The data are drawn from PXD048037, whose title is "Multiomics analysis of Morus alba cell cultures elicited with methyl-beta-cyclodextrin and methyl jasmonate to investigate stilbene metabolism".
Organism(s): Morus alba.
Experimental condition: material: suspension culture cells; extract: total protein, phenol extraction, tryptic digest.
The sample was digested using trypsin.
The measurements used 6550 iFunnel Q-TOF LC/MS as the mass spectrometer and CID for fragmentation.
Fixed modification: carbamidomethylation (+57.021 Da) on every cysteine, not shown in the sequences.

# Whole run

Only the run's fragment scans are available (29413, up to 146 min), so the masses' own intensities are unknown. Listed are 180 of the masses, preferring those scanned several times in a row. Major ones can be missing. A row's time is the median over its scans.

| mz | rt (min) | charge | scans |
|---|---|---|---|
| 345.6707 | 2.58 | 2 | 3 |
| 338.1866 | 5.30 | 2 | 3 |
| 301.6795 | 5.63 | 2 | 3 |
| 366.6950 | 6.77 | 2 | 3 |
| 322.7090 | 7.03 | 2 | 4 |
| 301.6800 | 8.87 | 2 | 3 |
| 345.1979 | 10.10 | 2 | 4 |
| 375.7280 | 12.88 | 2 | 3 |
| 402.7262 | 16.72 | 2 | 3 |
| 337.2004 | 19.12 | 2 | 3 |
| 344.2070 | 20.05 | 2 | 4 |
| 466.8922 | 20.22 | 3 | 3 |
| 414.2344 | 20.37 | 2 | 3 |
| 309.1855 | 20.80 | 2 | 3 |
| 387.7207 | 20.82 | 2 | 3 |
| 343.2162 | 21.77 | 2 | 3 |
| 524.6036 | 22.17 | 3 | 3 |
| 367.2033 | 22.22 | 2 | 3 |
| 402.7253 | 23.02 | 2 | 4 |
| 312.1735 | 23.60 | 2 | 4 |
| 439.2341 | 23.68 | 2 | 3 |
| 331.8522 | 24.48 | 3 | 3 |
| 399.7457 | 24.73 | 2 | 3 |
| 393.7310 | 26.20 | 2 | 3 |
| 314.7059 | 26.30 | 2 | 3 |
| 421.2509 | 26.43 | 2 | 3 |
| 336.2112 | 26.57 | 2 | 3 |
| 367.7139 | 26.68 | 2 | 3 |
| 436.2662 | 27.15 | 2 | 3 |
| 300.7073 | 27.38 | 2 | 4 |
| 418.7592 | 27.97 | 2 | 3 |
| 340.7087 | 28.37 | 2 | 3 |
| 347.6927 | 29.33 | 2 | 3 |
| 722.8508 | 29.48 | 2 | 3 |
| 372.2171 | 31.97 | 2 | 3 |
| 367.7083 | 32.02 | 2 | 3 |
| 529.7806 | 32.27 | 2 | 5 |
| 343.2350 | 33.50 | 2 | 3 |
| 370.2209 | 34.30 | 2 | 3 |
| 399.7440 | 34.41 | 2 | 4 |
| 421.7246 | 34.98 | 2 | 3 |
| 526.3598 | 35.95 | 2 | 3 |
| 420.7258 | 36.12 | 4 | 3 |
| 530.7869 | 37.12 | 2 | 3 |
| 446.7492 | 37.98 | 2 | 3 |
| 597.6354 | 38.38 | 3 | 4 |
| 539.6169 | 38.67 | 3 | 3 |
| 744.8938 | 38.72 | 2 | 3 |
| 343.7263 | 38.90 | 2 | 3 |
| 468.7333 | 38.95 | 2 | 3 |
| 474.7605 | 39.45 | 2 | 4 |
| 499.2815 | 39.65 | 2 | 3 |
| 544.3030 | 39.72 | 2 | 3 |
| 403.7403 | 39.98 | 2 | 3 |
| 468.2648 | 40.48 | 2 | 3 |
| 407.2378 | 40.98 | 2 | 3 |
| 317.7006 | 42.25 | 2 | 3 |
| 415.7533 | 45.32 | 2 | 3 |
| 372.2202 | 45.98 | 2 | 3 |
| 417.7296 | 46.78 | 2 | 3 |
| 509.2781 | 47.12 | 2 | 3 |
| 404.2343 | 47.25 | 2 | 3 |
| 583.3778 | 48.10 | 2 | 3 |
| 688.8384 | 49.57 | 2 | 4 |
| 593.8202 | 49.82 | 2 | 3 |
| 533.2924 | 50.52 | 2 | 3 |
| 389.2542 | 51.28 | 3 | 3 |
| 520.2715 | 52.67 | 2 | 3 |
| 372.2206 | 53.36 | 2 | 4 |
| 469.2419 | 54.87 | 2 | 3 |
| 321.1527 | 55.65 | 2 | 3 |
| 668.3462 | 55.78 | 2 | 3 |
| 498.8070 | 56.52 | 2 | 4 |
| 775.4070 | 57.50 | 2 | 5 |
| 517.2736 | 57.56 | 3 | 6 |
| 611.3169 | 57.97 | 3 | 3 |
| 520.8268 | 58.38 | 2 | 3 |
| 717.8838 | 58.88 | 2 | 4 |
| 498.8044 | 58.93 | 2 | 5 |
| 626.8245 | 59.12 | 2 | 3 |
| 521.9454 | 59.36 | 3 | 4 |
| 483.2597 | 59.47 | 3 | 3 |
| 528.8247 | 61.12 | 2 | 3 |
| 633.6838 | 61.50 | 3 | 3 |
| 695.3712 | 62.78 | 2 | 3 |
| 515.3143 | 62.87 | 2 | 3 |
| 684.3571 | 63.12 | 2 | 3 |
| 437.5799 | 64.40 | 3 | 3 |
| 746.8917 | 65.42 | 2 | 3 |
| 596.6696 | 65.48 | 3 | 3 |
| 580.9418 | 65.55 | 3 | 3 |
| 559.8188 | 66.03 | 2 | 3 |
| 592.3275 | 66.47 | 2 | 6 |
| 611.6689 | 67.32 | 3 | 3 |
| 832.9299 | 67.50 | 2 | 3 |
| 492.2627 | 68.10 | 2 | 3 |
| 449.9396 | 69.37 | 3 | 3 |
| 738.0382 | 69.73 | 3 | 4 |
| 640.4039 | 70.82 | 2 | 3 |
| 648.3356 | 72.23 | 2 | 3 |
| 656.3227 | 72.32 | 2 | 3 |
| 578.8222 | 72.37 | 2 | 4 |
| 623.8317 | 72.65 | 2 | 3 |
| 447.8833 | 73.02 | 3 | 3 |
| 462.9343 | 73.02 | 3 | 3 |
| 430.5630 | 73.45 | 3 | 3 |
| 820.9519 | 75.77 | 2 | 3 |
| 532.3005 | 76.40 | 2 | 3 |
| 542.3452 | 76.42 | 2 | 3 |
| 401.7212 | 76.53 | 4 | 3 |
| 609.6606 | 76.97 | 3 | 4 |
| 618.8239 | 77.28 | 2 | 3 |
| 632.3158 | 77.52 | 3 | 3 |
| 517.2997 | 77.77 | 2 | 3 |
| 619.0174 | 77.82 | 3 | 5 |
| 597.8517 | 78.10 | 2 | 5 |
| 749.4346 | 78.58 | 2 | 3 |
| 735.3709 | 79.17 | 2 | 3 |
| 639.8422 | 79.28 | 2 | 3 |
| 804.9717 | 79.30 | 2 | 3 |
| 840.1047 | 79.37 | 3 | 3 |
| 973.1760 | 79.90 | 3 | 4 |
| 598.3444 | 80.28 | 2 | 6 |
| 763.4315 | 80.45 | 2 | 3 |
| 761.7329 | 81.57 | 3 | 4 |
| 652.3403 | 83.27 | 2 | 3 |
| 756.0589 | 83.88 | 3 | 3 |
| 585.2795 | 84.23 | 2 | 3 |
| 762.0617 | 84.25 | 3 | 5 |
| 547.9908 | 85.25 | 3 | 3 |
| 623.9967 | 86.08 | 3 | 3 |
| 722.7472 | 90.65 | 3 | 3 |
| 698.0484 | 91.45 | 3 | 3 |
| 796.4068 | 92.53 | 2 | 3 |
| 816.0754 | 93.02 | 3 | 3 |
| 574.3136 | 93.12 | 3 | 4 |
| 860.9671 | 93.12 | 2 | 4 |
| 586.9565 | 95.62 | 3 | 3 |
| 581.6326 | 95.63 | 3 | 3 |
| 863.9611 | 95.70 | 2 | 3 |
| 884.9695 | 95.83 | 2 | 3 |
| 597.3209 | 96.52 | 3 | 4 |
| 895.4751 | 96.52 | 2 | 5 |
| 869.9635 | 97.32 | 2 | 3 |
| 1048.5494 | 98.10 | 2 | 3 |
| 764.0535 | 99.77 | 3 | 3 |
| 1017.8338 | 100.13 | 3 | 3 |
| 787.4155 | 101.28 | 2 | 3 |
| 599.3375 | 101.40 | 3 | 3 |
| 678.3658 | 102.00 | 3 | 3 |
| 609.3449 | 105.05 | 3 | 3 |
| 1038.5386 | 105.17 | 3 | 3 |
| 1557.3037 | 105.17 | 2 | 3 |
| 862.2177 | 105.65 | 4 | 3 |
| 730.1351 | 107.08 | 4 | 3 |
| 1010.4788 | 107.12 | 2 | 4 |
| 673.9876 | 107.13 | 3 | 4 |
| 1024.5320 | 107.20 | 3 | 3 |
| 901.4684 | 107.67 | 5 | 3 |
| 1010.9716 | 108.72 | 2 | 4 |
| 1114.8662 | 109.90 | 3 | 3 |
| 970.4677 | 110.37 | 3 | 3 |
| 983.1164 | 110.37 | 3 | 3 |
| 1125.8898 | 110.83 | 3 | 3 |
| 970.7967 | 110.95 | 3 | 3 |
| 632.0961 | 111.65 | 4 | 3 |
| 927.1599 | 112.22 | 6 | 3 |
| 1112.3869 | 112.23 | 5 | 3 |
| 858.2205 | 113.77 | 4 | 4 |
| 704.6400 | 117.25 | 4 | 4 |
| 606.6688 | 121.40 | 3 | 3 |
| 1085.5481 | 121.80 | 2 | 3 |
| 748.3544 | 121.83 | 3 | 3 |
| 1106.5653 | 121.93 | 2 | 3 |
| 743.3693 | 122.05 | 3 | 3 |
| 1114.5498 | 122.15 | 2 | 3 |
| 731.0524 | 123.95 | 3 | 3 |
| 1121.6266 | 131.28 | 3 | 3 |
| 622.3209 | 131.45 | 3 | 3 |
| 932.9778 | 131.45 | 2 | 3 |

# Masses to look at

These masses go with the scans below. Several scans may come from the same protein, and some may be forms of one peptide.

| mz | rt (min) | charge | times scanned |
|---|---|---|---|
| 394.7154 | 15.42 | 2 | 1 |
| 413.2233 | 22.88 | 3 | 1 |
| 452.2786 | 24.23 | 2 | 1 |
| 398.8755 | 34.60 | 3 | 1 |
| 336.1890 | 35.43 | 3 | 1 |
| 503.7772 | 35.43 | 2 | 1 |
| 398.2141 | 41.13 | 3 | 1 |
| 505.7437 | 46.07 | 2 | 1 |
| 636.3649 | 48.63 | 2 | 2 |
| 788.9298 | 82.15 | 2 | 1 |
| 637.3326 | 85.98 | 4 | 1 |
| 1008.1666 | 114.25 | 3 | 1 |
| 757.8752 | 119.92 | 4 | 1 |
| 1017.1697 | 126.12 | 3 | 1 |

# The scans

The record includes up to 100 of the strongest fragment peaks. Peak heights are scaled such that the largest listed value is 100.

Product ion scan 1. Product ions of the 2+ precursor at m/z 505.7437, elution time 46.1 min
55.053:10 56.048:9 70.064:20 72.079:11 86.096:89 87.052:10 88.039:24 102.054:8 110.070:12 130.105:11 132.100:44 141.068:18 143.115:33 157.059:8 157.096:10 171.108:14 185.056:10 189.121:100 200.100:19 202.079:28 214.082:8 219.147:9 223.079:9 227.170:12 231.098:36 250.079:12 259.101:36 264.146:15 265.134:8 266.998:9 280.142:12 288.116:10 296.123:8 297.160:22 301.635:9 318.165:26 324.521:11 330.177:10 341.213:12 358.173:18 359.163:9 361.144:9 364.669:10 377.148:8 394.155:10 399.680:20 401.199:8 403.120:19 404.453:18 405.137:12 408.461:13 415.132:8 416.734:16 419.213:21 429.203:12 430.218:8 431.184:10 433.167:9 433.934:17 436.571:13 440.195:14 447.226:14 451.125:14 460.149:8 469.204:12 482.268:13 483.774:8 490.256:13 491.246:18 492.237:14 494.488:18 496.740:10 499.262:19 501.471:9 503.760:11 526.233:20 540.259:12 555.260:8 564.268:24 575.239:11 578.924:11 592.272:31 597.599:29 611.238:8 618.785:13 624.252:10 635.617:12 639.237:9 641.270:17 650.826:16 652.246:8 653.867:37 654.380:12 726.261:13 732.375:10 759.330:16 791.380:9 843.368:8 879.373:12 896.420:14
Fragment ions:
- y1, 132.10
- y2, 189.12
- y3, 318.17
- y4, 419.21
- y9, 896.42
- b2, 202.08
- b3, 259.10
- b4, 358.17
- b5, 429.20
- b6, 592.27
- b9, 879.37
- y4-18, 401.20
- y5-18, 564.27
- y8-18, 791.38
- b2-17, 185.06
- b6-17, 575.24
- a4, 330.18
- p-18^2, 496.74
- int(TEG), 288.12
- int(YTE), 394.16
- imm(V), 72.08
- imm(L/I), 86.10
- imm(E), 102.05
Hits:
1) NSGVAYTEGL (prob. 99%)
Source protein: Pectinesterase (L484_012896, W9S4J9, Morus notabilis)

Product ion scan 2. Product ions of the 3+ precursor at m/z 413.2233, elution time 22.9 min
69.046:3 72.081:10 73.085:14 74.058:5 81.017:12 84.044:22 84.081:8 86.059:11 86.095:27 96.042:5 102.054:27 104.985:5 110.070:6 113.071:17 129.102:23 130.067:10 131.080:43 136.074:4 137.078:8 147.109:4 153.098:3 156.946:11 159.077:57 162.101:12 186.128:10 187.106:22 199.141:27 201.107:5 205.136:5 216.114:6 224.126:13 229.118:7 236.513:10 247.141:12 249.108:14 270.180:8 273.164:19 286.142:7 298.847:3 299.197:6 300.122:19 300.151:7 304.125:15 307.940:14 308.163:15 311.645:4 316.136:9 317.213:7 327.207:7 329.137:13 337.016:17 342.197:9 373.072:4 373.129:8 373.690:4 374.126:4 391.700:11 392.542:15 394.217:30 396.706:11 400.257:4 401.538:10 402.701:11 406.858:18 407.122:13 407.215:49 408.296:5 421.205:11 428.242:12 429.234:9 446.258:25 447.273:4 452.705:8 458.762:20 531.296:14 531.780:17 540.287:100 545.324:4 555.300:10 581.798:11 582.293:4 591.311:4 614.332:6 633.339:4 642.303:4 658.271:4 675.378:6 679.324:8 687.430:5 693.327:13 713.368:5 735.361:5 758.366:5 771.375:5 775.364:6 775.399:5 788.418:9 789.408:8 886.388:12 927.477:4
Fragment ions:
- y1, 147.11
- y3, 317.21
- y4, 446.26
- y5, 545.32
- y5^2, 273.16
- y7, 788.42
- y8^2, 458.76
- y9^2, 540.29
- b2, 159.08
- b6, 693.33
- y1-18, 129.10
- y2-17, 187.11
- y4-18, 428.24
- y4-17, 429.23
- y7-17, 771.38
- y9-17^2, 531.78
- y10-18^2, 581.80
- y10-17^2, 582.29
- b3-18, 304.13
- b7-17, 775.36
- b8-17^2, 452.71
- a2, 131.08
- p-18^3, 407.22
- int(VE), 229.12
- int(EIG), 300.15
- int(YKE), 421.21
- imm(V), 72.08
- imm(E-18), 84.04
- imm(K-17), 84.08
- imm(L/I), 86.10
- imm(E), 102.05
- imm(Y), 136.07
Hits:
1) GTYKENVEIGK (prob. 90%)
Source protein: Pectinesterase (L484_012896, W9S4J9, Morus notabilis)

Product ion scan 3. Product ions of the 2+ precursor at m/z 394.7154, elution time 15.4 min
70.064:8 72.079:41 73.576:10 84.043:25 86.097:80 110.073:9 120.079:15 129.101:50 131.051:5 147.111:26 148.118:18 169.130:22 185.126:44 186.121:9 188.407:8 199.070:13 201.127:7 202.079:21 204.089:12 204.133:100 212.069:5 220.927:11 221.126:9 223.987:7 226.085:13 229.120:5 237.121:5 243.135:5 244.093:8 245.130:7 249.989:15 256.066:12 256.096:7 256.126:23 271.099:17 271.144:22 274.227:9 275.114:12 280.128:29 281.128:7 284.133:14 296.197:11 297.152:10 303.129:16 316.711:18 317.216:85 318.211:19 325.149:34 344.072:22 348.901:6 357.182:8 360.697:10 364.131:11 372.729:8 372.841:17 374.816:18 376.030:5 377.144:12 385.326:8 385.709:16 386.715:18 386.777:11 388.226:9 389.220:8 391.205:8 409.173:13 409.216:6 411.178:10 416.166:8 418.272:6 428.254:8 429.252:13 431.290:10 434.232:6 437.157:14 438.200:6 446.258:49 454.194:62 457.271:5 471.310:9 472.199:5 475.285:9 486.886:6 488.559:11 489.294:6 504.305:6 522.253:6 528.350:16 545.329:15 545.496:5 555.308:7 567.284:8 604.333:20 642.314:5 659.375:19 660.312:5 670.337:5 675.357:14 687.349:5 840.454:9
Relative to scan 2, the neutral mass is about 449.23 Da lighter. The peaks in common include scan 2's y1, y3, y4 and y5. Shifted by that mass: that scan's b6 to 244.09 (b2 here).
Fragment ions:
- y1, 147.11
- y2, 204.13
- y3, 317.22
- y4, 446.26
- y5, 545.33
- y6, 659.38
- b2, 244.09
- b4, 472.20
- b6, 642.31
- y1-18, 129.10
- y2-18, 186.12
- y4-18, 428.25
- b2-18, 226.09
- b3-18, 325.15
- b4-18, 454.19
- b5-18, 567.28
- p-18^2, 385.71
- imm(V), 72.08
- imm(E-18), 84.04
- imm(L/I), 86.10
Hits:
1) ENVEIGK (prob. 90%)
Source protein: Pectinesterase (L484_012896, W9S4J9, Morus notabilis)

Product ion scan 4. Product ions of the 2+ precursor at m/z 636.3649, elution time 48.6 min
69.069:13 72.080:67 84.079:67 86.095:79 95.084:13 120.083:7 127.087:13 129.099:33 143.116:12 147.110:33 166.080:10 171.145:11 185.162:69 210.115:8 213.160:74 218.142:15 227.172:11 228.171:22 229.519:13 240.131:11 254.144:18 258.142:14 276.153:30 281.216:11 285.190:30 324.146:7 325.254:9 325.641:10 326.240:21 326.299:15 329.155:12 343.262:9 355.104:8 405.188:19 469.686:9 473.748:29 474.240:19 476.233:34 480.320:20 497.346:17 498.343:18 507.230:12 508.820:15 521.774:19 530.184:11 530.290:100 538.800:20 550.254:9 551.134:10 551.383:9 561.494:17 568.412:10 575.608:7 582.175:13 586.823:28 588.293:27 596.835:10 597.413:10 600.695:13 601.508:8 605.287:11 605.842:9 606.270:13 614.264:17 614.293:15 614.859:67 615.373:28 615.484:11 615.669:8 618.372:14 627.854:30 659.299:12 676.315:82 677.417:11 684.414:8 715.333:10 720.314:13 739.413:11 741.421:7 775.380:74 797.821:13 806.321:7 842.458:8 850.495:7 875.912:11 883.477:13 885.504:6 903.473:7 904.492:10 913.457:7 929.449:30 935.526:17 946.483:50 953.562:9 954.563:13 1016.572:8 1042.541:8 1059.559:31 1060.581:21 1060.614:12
Fragment ions:
- y1, 147.11
- y2, 276.15
- y4, 476.23
- y5, 605.29
- y6, 676.32
- y7, 775.38
- y8, 946.48
- y8^2, 473.75
- y9, 1059.56
- y9^2, 530.29
- y10^2, 586.82
- b2, 213.16
- b3, 326.24
- b4, 497.35
- y2-18, 258.14
- y6-17, 659.30
- y8-17, 929.45
- y9-17, 1042.54
- y9-17^2, 521.77
- b4-17, 480.32
- b8-17, 850.50
- a2, 185.16
- p-17^2, 627.85
- int(IK(+43.01)), 285.19
- imm(V), 72.08
- imm(L/I), 86.10
Hits:
1) VLIK(+43.01)VAEAEEK (prob. 90%)
Source protein: 20 kDa chaperonin, chloroplastic (L484_004086, W9R4V1, Morus notabilis)

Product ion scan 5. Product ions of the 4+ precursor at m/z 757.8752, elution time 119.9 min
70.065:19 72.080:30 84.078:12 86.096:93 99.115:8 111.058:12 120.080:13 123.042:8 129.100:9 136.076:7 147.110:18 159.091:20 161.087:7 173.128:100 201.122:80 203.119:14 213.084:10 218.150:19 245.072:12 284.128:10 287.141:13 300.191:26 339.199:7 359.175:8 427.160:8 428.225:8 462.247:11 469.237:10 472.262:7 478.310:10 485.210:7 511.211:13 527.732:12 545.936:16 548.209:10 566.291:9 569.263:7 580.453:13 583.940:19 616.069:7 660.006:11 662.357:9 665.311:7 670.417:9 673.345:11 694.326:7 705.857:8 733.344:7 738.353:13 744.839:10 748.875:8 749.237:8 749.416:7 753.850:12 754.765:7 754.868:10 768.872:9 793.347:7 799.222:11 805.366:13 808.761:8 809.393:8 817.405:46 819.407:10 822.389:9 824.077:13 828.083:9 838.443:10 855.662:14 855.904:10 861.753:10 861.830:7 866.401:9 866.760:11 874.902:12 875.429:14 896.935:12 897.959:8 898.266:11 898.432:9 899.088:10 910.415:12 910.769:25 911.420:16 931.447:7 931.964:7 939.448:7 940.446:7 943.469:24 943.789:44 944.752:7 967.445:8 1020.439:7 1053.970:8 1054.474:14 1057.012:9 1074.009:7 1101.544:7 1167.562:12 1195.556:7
Fragment ions: nothing assigned
Hits: no confident match

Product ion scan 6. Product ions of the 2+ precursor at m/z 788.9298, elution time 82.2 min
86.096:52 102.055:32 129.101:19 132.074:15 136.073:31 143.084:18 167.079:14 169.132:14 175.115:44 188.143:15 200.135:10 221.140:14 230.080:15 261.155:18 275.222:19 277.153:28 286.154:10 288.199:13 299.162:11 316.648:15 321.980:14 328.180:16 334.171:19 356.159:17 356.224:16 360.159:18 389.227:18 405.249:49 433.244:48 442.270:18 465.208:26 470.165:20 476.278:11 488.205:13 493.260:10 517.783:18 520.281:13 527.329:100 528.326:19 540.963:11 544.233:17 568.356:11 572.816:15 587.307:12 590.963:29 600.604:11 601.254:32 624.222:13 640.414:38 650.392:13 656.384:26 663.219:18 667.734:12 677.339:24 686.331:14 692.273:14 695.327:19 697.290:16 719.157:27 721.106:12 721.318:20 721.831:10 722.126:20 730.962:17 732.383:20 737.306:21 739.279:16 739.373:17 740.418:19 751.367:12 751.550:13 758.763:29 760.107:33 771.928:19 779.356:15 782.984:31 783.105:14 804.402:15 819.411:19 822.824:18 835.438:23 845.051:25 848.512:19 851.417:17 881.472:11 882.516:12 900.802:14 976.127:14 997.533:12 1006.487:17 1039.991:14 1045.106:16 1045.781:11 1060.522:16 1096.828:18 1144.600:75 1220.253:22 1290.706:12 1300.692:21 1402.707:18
Fragment ions:
- y1, 175.12
- y2, 288.20
- y5, 527.33
- y6, 640.41
- y8, 882.52
- y9, 997.53
- y10, 1144.60
- y10^2, 572.82
- y12, 1300.69
- y13^2, 732.38
- b2, 277.15
- b3, 334.17
- b4, 433.24
- b6, 695.33
- b13, 1402.71
- b6-18, 677.34
- a4, 405.25
- imm(L/I), 86.10
- imm(Y), 136.07
Hits:
1) IYGVFDNQLPAALR (prob. 99%)
Source protein: Dynamin-related protein 1E (L484_023896, W9RDK7, Morus notabilis)

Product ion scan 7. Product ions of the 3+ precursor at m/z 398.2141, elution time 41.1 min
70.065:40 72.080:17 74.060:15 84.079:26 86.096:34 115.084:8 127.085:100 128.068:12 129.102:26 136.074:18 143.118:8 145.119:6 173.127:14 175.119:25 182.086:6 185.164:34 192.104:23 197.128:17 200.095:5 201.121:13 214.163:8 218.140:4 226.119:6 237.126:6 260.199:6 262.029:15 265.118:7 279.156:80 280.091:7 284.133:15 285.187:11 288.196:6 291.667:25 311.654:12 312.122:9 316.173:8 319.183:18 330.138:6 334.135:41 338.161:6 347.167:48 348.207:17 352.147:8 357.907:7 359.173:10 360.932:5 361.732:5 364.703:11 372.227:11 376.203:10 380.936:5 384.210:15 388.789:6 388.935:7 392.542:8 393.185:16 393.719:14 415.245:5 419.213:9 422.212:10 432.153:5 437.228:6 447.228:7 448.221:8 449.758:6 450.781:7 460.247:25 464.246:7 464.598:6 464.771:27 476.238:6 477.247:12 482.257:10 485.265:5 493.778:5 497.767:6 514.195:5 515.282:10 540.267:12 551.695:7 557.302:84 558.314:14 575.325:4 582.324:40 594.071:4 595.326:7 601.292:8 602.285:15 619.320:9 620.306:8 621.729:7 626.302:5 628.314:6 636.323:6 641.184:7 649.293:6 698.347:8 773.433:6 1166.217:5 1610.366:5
Fragment ions:
- y1, 175.12
- y3, 347.17
- y4, 460.25
- y5, 557.30
- y5^2, 279.16
- y6^2, 364.70
- y8^2, 464.77
- y9^2, 515.28
- b2, 265.12
- b3, 352.15
- b5, 636.32
- y3-17, 330.14
- y5-17, 540.27
- b3-18, 334.14
- b4-18, 447.23
- b5-17, 619.32
- a2, 237.13
- p-17^3, 392.54
- imm(P), 70.07
- imm(T), 74.06
- imm(L/I), 86.10
- imm(Y), 136.07
Hits:
1) YTSIK(+43.01)PLGDR (prob. 90%)
Source protein: 20 kDa chaperonin, chloroplastic (L484_004086, W9R4V1, Morus notabilis)

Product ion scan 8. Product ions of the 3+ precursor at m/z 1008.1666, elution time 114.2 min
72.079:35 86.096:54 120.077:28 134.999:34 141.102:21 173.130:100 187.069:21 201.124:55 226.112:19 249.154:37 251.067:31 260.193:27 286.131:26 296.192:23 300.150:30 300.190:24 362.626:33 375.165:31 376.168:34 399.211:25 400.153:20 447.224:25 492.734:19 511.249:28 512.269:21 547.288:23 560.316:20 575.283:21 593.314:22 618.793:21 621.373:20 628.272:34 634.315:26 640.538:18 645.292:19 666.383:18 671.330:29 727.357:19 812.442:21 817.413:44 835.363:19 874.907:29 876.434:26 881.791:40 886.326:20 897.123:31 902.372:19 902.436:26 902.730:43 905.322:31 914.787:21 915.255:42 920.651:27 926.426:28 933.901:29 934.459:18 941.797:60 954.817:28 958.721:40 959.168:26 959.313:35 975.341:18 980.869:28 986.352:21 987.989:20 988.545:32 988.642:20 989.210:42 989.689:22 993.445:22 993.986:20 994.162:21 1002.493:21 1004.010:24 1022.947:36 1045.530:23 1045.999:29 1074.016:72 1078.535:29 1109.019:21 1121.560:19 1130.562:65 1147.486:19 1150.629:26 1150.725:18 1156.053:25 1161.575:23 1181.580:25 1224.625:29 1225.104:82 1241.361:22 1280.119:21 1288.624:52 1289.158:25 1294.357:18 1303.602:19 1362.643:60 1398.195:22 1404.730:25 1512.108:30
Fragment ions:
- y2, 260.19
- y5, 593.31
- y14^2, 817.41
- y15^2, 874.91
- y17^2, 987.99
- y18^2, 1045.53
- y19^2, 1074.02
- y20^2, 1130.56
- y22^2, 1224.63
- y23^2, 1288.62
- b2, 201.12
- b3, 300.19
- b4, 447.22
- b5, 575.28
- b8, 876.43
- b11, 1161.58
- y20-18^2, 1121.56
- y23-17^2, 1280.12
- b6-17, 645.29
- b8-64, 812.44
- a2, 173.13
- a5, 547.29
- p-17^3, 1002.49
- int(VM(+15.99)Q), 375.17
- imm(V), 72.08
- imm(L/I), 86.10
- imm(F), 120.08
Hits:
1) TVVM(+15.99)QSTIGDLIDPAGWAEWDKDFALK (prob. 90%)
Source protein: Pectinesterase (L484_012896, W9S4J9, Morus notabilis)

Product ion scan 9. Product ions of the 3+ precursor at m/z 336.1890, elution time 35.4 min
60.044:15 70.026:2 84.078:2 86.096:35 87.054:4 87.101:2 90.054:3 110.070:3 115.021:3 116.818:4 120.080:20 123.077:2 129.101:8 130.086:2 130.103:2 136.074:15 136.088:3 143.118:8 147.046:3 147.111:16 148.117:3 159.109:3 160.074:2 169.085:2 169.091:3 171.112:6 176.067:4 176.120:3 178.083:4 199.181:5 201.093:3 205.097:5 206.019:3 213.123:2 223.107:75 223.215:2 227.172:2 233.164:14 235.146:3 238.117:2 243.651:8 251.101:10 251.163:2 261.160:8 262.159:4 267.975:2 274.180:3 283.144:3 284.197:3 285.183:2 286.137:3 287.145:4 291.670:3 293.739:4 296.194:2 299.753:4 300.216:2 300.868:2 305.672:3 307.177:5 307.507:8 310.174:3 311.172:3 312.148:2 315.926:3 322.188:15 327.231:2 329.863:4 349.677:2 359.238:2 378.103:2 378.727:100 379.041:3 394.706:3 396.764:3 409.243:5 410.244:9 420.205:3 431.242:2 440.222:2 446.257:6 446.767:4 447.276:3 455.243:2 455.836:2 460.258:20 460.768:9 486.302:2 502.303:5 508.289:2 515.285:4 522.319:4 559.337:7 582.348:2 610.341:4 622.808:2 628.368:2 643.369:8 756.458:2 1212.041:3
Fragment ions:
- y1, 147.11
- y5, 643.37
- y5^2, 322.19
- y6, 756.46
- y6^2, 378.73
- y7^2, 460.26
- y7^3, 307.18
- b2, 251.10
- y1-18, 129.10
- y1-17, 130.09
- a1, 60.04
- a2, 223.11
- int(LG-28), 143.12
- int(LG), 171.11
- imm(L/I), 86.10
- imm(Y), 136.07
- imm(L/I) iso1, 87.10
- y1-18 iso1, 130.10
Hits:
1) SYLGRPWK (prob. 90%)
Source protein: Pectinesterase (L484_012896, W9S4J9, Morus notabilis)

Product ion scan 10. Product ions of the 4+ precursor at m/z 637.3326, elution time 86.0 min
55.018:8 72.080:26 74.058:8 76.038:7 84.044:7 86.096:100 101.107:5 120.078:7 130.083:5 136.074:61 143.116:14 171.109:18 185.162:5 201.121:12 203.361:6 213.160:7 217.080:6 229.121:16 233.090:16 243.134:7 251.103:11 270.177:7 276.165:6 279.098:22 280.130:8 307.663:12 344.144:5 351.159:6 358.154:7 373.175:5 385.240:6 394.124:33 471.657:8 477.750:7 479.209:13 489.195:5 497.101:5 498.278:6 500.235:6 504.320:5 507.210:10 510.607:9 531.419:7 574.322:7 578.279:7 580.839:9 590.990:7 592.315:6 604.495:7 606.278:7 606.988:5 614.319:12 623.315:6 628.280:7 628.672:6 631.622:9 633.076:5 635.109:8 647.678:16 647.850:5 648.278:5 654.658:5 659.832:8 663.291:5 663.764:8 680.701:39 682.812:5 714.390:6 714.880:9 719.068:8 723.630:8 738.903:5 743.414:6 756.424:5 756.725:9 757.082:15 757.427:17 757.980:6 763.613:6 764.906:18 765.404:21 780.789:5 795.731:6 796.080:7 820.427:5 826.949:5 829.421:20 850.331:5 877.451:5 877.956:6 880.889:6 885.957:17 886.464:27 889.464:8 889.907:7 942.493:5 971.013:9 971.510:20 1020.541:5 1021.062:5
Fragment ions:
- y5, 614.32
- y5^2, 307.66
- y12^2, 714.39
- y13^2, 764.91
- y14^2, 829.42
- y15^2, 885.96
- y15^3, 590.99
- y16^2, 942.49
- y16^3, 628.67
- y17^2, 971.01
- y17^3, 647.68
- y18^2, 1020.54
- y18^3, 680.70
- b2, 279.10
- b3, 394.12
- b4, 507.21
- b5, 606.28
- b6, 663.29
- b8, 889.46
- y11-18^2, 647.85
- y14-18^2, 820.43
- y15-17^2, 877.45
- b4-18, 489.20
- a2, 251.10
- a4, 479.21
- a5, 578.28
- p-17^4, 633.08
- int(IV), 213.16
- int(TD), 217.08
- int(LE), 243.13
- int(DDI), 344.14
- imm(V), 72.08
- imm(E-18), 84.04
- imm(L/I), 86.10
- imm(K), 101.11
- imm(Y), 136.07
- y13^2 iso1, 765.40
- y15-17^2 iso1, 877.96
- y15^2 iso1, 886.46
- y17^2 iso1, 971.51
Hits:
1) YDDIVGILETDDVKDLKPLNDR (prob. 90%)
Source protein: 20 kDa chaperonin, chloroplastic (L484_004086, W9R4V1, Morus notabilis)

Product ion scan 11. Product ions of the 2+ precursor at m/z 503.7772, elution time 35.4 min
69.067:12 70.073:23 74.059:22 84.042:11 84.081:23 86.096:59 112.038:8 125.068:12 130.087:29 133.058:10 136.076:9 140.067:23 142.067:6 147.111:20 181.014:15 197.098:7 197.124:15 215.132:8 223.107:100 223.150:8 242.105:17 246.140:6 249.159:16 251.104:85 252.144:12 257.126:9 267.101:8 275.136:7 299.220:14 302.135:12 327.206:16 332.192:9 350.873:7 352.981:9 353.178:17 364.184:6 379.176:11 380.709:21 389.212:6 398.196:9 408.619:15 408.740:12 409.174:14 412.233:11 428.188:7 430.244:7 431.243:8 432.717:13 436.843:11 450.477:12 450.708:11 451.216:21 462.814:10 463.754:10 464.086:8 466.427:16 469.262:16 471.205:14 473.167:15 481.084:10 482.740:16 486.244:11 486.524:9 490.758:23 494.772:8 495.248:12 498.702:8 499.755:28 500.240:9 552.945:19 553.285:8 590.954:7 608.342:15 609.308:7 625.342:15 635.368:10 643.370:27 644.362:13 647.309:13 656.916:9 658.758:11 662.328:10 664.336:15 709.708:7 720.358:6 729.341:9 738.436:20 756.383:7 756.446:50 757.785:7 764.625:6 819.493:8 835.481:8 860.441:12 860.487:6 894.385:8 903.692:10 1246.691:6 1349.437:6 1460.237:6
The same neutral mass as scan 9, in a different charge state and at about the same time. The peaks in common include that scan's b2, y1, y5 and y6.
Fragment ions:
- y1, 147.11
- y3, 430.24
- y5, 643.37
- y6, 756.45
- b2, 251.10
- b3, 364.18
- b7, 860.44
- y1-17, 130.09
- y3-18, 412.23
- a2, 223.11
- p-18^2, 494.77
- imm(K-17), 84.08
- imm(L/I), 86.10
- imm(Y), 136.08
Hits:
1) SYLGRPWK (prob. 90%)
Source protein: Pectinesterase (L484_012896, W9S4J9, Morus notabilis)

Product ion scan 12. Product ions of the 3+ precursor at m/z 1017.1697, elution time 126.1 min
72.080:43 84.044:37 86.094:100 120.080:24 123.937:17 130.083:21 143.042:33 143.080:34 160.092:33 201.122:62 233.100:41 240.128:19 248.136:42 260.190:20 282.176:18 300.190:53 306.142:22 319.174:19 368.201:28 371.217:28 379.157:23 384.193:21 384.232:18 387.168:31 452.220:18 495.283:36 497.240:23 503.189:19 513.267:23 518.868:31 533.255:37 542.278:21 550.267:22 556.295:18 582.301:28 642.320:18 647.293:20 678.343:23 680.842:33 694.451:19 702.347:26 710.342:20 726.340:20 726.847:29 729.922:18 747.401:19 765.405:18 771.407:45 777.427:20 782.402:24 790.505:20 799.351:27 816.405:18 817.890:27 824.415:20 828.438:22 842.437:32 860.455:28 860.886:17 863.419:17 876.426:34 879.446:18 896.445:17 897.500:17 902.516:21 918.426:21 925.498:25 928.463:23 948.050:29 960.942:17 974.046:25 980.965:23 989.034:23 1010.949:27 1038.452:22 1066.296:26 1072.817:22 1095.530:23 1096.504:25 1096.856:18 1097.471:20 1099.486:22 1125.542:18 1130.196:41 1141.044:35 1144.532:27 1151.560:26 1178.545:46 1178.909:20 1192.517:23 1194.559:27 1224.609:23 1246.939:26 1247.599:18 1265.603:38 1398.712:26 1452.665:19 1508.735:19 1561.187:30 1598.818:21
Fragment ions:
- y7, 879.45
- y9, 1194.56
- y10, 1265.60
- y11^2, 726.34
- y12, 1508.74
- y19^2, 1095.53
- b2, 201.12
- b3, 300.19
- b8, 860.46
- b16, 1598.82
- y6-17, 747.40
- y10-18, 1247.60
- b3-18, 282.18
- b8-18, 842.44
- imm(V), 72.08
- imm(E-18), 84.04
- imm(L/I), 86.09
- imm(F), 120.08
- y11^2 iso1, 726.85
Hits:
1) TVVMQSTIGDLIDPAGWAEWDKDFALK(+43.01) (prob. 40%)
Source protein: Pectinesterase (L484_012896, W9S4J9, Morus notabilis), if the peptide is right

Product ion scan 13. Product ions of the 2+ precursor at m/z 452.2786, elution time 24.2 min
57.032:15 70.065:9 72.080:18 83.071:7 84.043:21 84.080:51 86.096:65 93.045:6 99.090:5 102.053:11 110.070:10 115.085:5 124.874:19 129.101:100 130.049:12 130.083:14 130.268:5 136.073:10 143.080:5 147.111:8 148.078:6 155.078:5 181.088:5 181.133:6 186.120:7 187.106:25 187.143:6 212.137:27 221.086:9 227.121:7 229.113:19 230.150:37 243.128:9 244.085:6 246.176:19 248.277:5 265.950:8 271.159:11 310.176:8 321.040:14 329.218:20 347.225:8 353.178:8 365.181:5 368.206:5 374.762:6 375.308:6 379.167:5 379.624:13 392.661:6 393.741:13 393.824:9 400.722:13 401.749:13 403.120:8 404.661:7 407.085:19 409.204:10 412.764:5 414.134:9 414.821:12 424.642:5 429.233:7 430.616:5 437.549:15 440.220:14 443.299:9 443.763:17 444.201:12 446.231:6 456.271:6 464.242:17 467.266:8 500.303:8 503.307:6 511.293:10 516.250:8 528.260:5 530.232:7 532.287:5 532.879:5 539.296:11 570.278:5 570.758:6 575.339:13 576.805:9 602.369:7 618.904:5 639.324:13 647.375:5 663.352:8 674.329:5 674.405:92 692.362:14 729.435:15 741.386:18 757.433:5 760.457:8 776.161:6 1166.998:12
Fragment ions:
- y1, 147.11
- y2, 246.18
- y3, 347.23
- y5, 575.34
- y6, 674.41
- y7^2, 401.75
- b2, 230.15
- b3, 329.22
- b7, 757.43
- y1-18, 129.10
- y1-17, 130.08
- b2-18, 212.14
- p-17^2, 443.76
- int(VDIT), 429.23
- imm(V), 72.08
- imm(K-17), 84.08
- imm(L/I), 86.10
Hits:
1) TKVDITVK (prob. 95%)
Source protein: 20 kDa chaperonin, chloroplastic (L484_004086, W9R4V1, Morus notabilis)

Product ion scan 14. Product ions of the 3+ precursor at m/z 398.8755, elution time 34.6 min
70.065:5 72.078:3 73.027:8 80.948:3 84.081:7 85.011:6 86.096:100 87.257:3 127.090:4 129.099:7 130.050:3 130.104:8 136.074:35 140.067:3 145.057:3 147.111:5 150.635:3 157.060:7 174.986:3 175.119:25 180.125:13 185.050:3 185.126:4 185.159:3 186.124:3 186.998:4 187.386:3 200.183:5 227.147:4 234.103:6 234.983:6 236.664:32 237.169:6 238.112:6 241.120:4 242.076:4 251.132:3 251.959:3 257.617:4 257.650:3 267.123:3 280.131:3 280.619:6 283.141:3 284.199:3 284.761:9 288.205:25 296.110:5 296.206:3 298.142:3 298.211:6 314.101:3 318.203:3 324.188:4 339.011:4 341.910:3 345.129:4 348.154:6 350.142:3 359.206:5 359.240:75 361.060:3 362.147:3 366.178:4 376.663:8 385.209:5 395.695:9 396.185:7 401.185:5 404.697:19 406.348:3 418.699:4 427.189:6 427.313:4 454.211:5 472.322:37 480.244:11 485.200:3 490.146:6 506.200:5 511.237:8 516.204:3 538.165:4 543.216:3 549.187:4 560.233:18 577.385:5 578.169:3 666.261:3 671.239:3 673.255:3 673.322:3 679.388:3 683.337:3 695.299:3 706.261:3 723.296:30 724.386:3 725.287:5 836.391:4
Fragment ions:
- y1, 175.12
- y2, 288.21
- y3, 359.24
- y3^2, 180.13
- y4, 472.32
- y4^2, 236.66
- y5^2, 318.20
- b2, 186.12
- b6, 560.23
- b6^2, 280.62
- b7, 723.30
- b7^2, 362.15
- b8, 836.39
- b8^2, 418.70
- b9^2, 454.21
- b3-18, 283.14
- b5-18, 427.19
- b7-17, 706.26
- a7, 695.30
- int(IAL), 298.21
- imm(K-17), 84.08
- imm(L/I), 86.10
- imm(Y), 136.07
Hits:
1) GKDGSDYIALR (prob. 99%)
Source protein: 20 kDa chaperonin, chloroplastic (L484_004086, W9R4V1, Morus notabilis)

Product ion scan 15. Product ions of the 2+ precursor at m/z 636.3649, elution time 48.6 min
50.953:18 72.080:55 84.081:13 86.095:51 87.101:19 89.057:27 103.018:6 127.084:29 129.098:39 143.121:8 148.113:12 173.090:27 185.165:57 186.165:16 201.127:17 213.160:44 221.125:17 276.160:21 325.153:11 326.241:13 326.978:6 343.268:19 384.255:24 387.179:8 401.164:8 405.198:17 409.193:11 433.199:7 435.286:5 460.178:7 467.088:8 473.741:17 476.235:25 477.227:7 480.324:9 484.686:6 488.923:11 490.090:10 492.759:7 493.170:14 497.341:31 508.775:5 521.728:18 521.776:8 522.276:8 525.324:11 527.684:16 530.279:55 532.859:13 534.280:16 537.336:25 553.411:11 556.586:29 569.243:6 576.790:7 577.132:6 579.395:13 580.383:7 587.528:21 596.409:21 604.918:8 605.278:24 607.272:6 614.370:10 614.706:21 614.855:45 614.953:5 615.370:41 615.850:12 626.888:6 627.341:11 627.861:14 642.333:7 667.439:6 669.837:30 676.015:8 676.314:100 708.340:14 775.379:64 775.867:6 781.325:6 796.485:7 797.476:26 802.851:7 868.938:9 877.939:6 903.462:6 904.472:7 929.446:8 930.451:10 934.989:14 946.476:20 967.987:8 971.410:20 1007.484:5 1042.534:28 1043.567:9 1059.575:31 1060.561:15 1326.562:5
Same precursor as scan 4 and at about the same time. The peaks in common include scan 4's y4, y5, y6, y7, y8, y8^2, y9 and y9^2.
Fragment ions:
- y2, 276.16
- y3, 405.20
- y4, 476.24
- y5, 605.28
- y6, 676.31
- y7, 775.38
- y8, 946.48
- y8^2, 473.74
- y9, 1059.58
- y9^2, 530.28
- b2, 213.16
- b3, 326.24
- b4, 497.34
- b5, 596.41
- b6, 667.44
- b7, 796.49
- y3-18, 387.18
- y8-17, 929.45
- y9-17, 1042.53
- y9-17^2, 521.78
- b4-17, 480.32
- b5-17, 579.40
- a2, 185.17
- p-17^2, 627.86
- int(IK(+43.01)V), 384.26
- int(AEAE), 401.16
- imm(V), 72.08
- imm(K-17), 84.08
- imm(L/I), 86.10
- y9-17^2 iso1, 522.28
Hits:
1) VLIK(+43.01)VAEAEEK (prob. 90%)
Source protein: 20 kDa chaperonin, chloroplastic (L484_004086, W9R4V1, Morus notabilis)

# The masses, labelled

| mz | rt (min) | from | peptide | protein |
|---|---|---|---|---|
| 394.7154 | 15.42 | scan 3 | ENVEIGK | Pectinesterase (W9S4J9) |
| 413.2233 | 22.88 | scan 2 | GTYKENVEIGK | Pectinesterase (W9S4J9) |
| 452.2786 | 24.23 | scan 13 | TKVDITVK | 20 kDa chaperonin, chloroplastic (W9R4V1) |
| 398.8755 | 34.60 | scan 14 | GKDGSDYIALR | 20 kDa chaperonin, chloroplastic (W9R4V1) |
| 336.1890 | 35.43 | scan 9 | SYLGRPWK | Pectinesterase (W9S4J9) |
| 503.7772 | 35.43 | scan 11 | SYLGRPWK | Pectinesterase (W9S4J9) |
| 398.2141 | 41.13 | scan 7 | YTSIK(+43.01)PLGDR | 20 kDa chaperonin, chloroplastic (W9R4V1) |
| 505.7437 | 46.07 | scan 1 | NSGVAYTEGL | Pectinesterase (W9S4J9) |
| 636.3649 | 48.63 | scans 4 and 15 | VLIK(+43.01)VAEAEEK | 20 kDa chaperonin, chloroplastic (W9R4V1) |
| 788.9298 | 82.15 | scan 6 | IYGVFDNQLPAALR | Dynamin-related protein 1E (W9RDK7) |
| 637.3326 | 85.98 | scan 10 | YDDIVGILETDDVKDLKPLNDR | 20 kDa chaperonin, chloroplastic (W9R4V1) |
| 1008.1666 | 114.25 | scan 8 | TVVM(+15.99)QSTIGDLIDPAGWAEWDKDFALK | Pectinesterase (W9S4J9) |
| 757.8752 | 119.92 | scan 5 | not assigned | - |
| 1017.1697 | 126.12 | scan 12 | TVVMQSTIGDLIDPAGWAEWDKDFALK(+43.01) (only a guess) | Pectinesterase (W9S4J9), if the peptide is right |

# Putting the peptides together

- Scans 1, 2, 3, 8, 9 and 11: 5 peptides of Pectinesterase (L484_012896, W9S4J9, Morus notabilis). These scans cover residues 277-287, 454-461, 466-492 and 543-552 of its 552 residues. Scan 12 may belong here too.
- Scans 4, 7, 10, 13, 14 and 15: 5 peptides of 20 kDa chaperonin, chloroplastic (L484_004086, W9R4V1, Morus notabilis). These scans cover residues 61-70, 113-120, 147-179 and 236-246 of its 255 residues.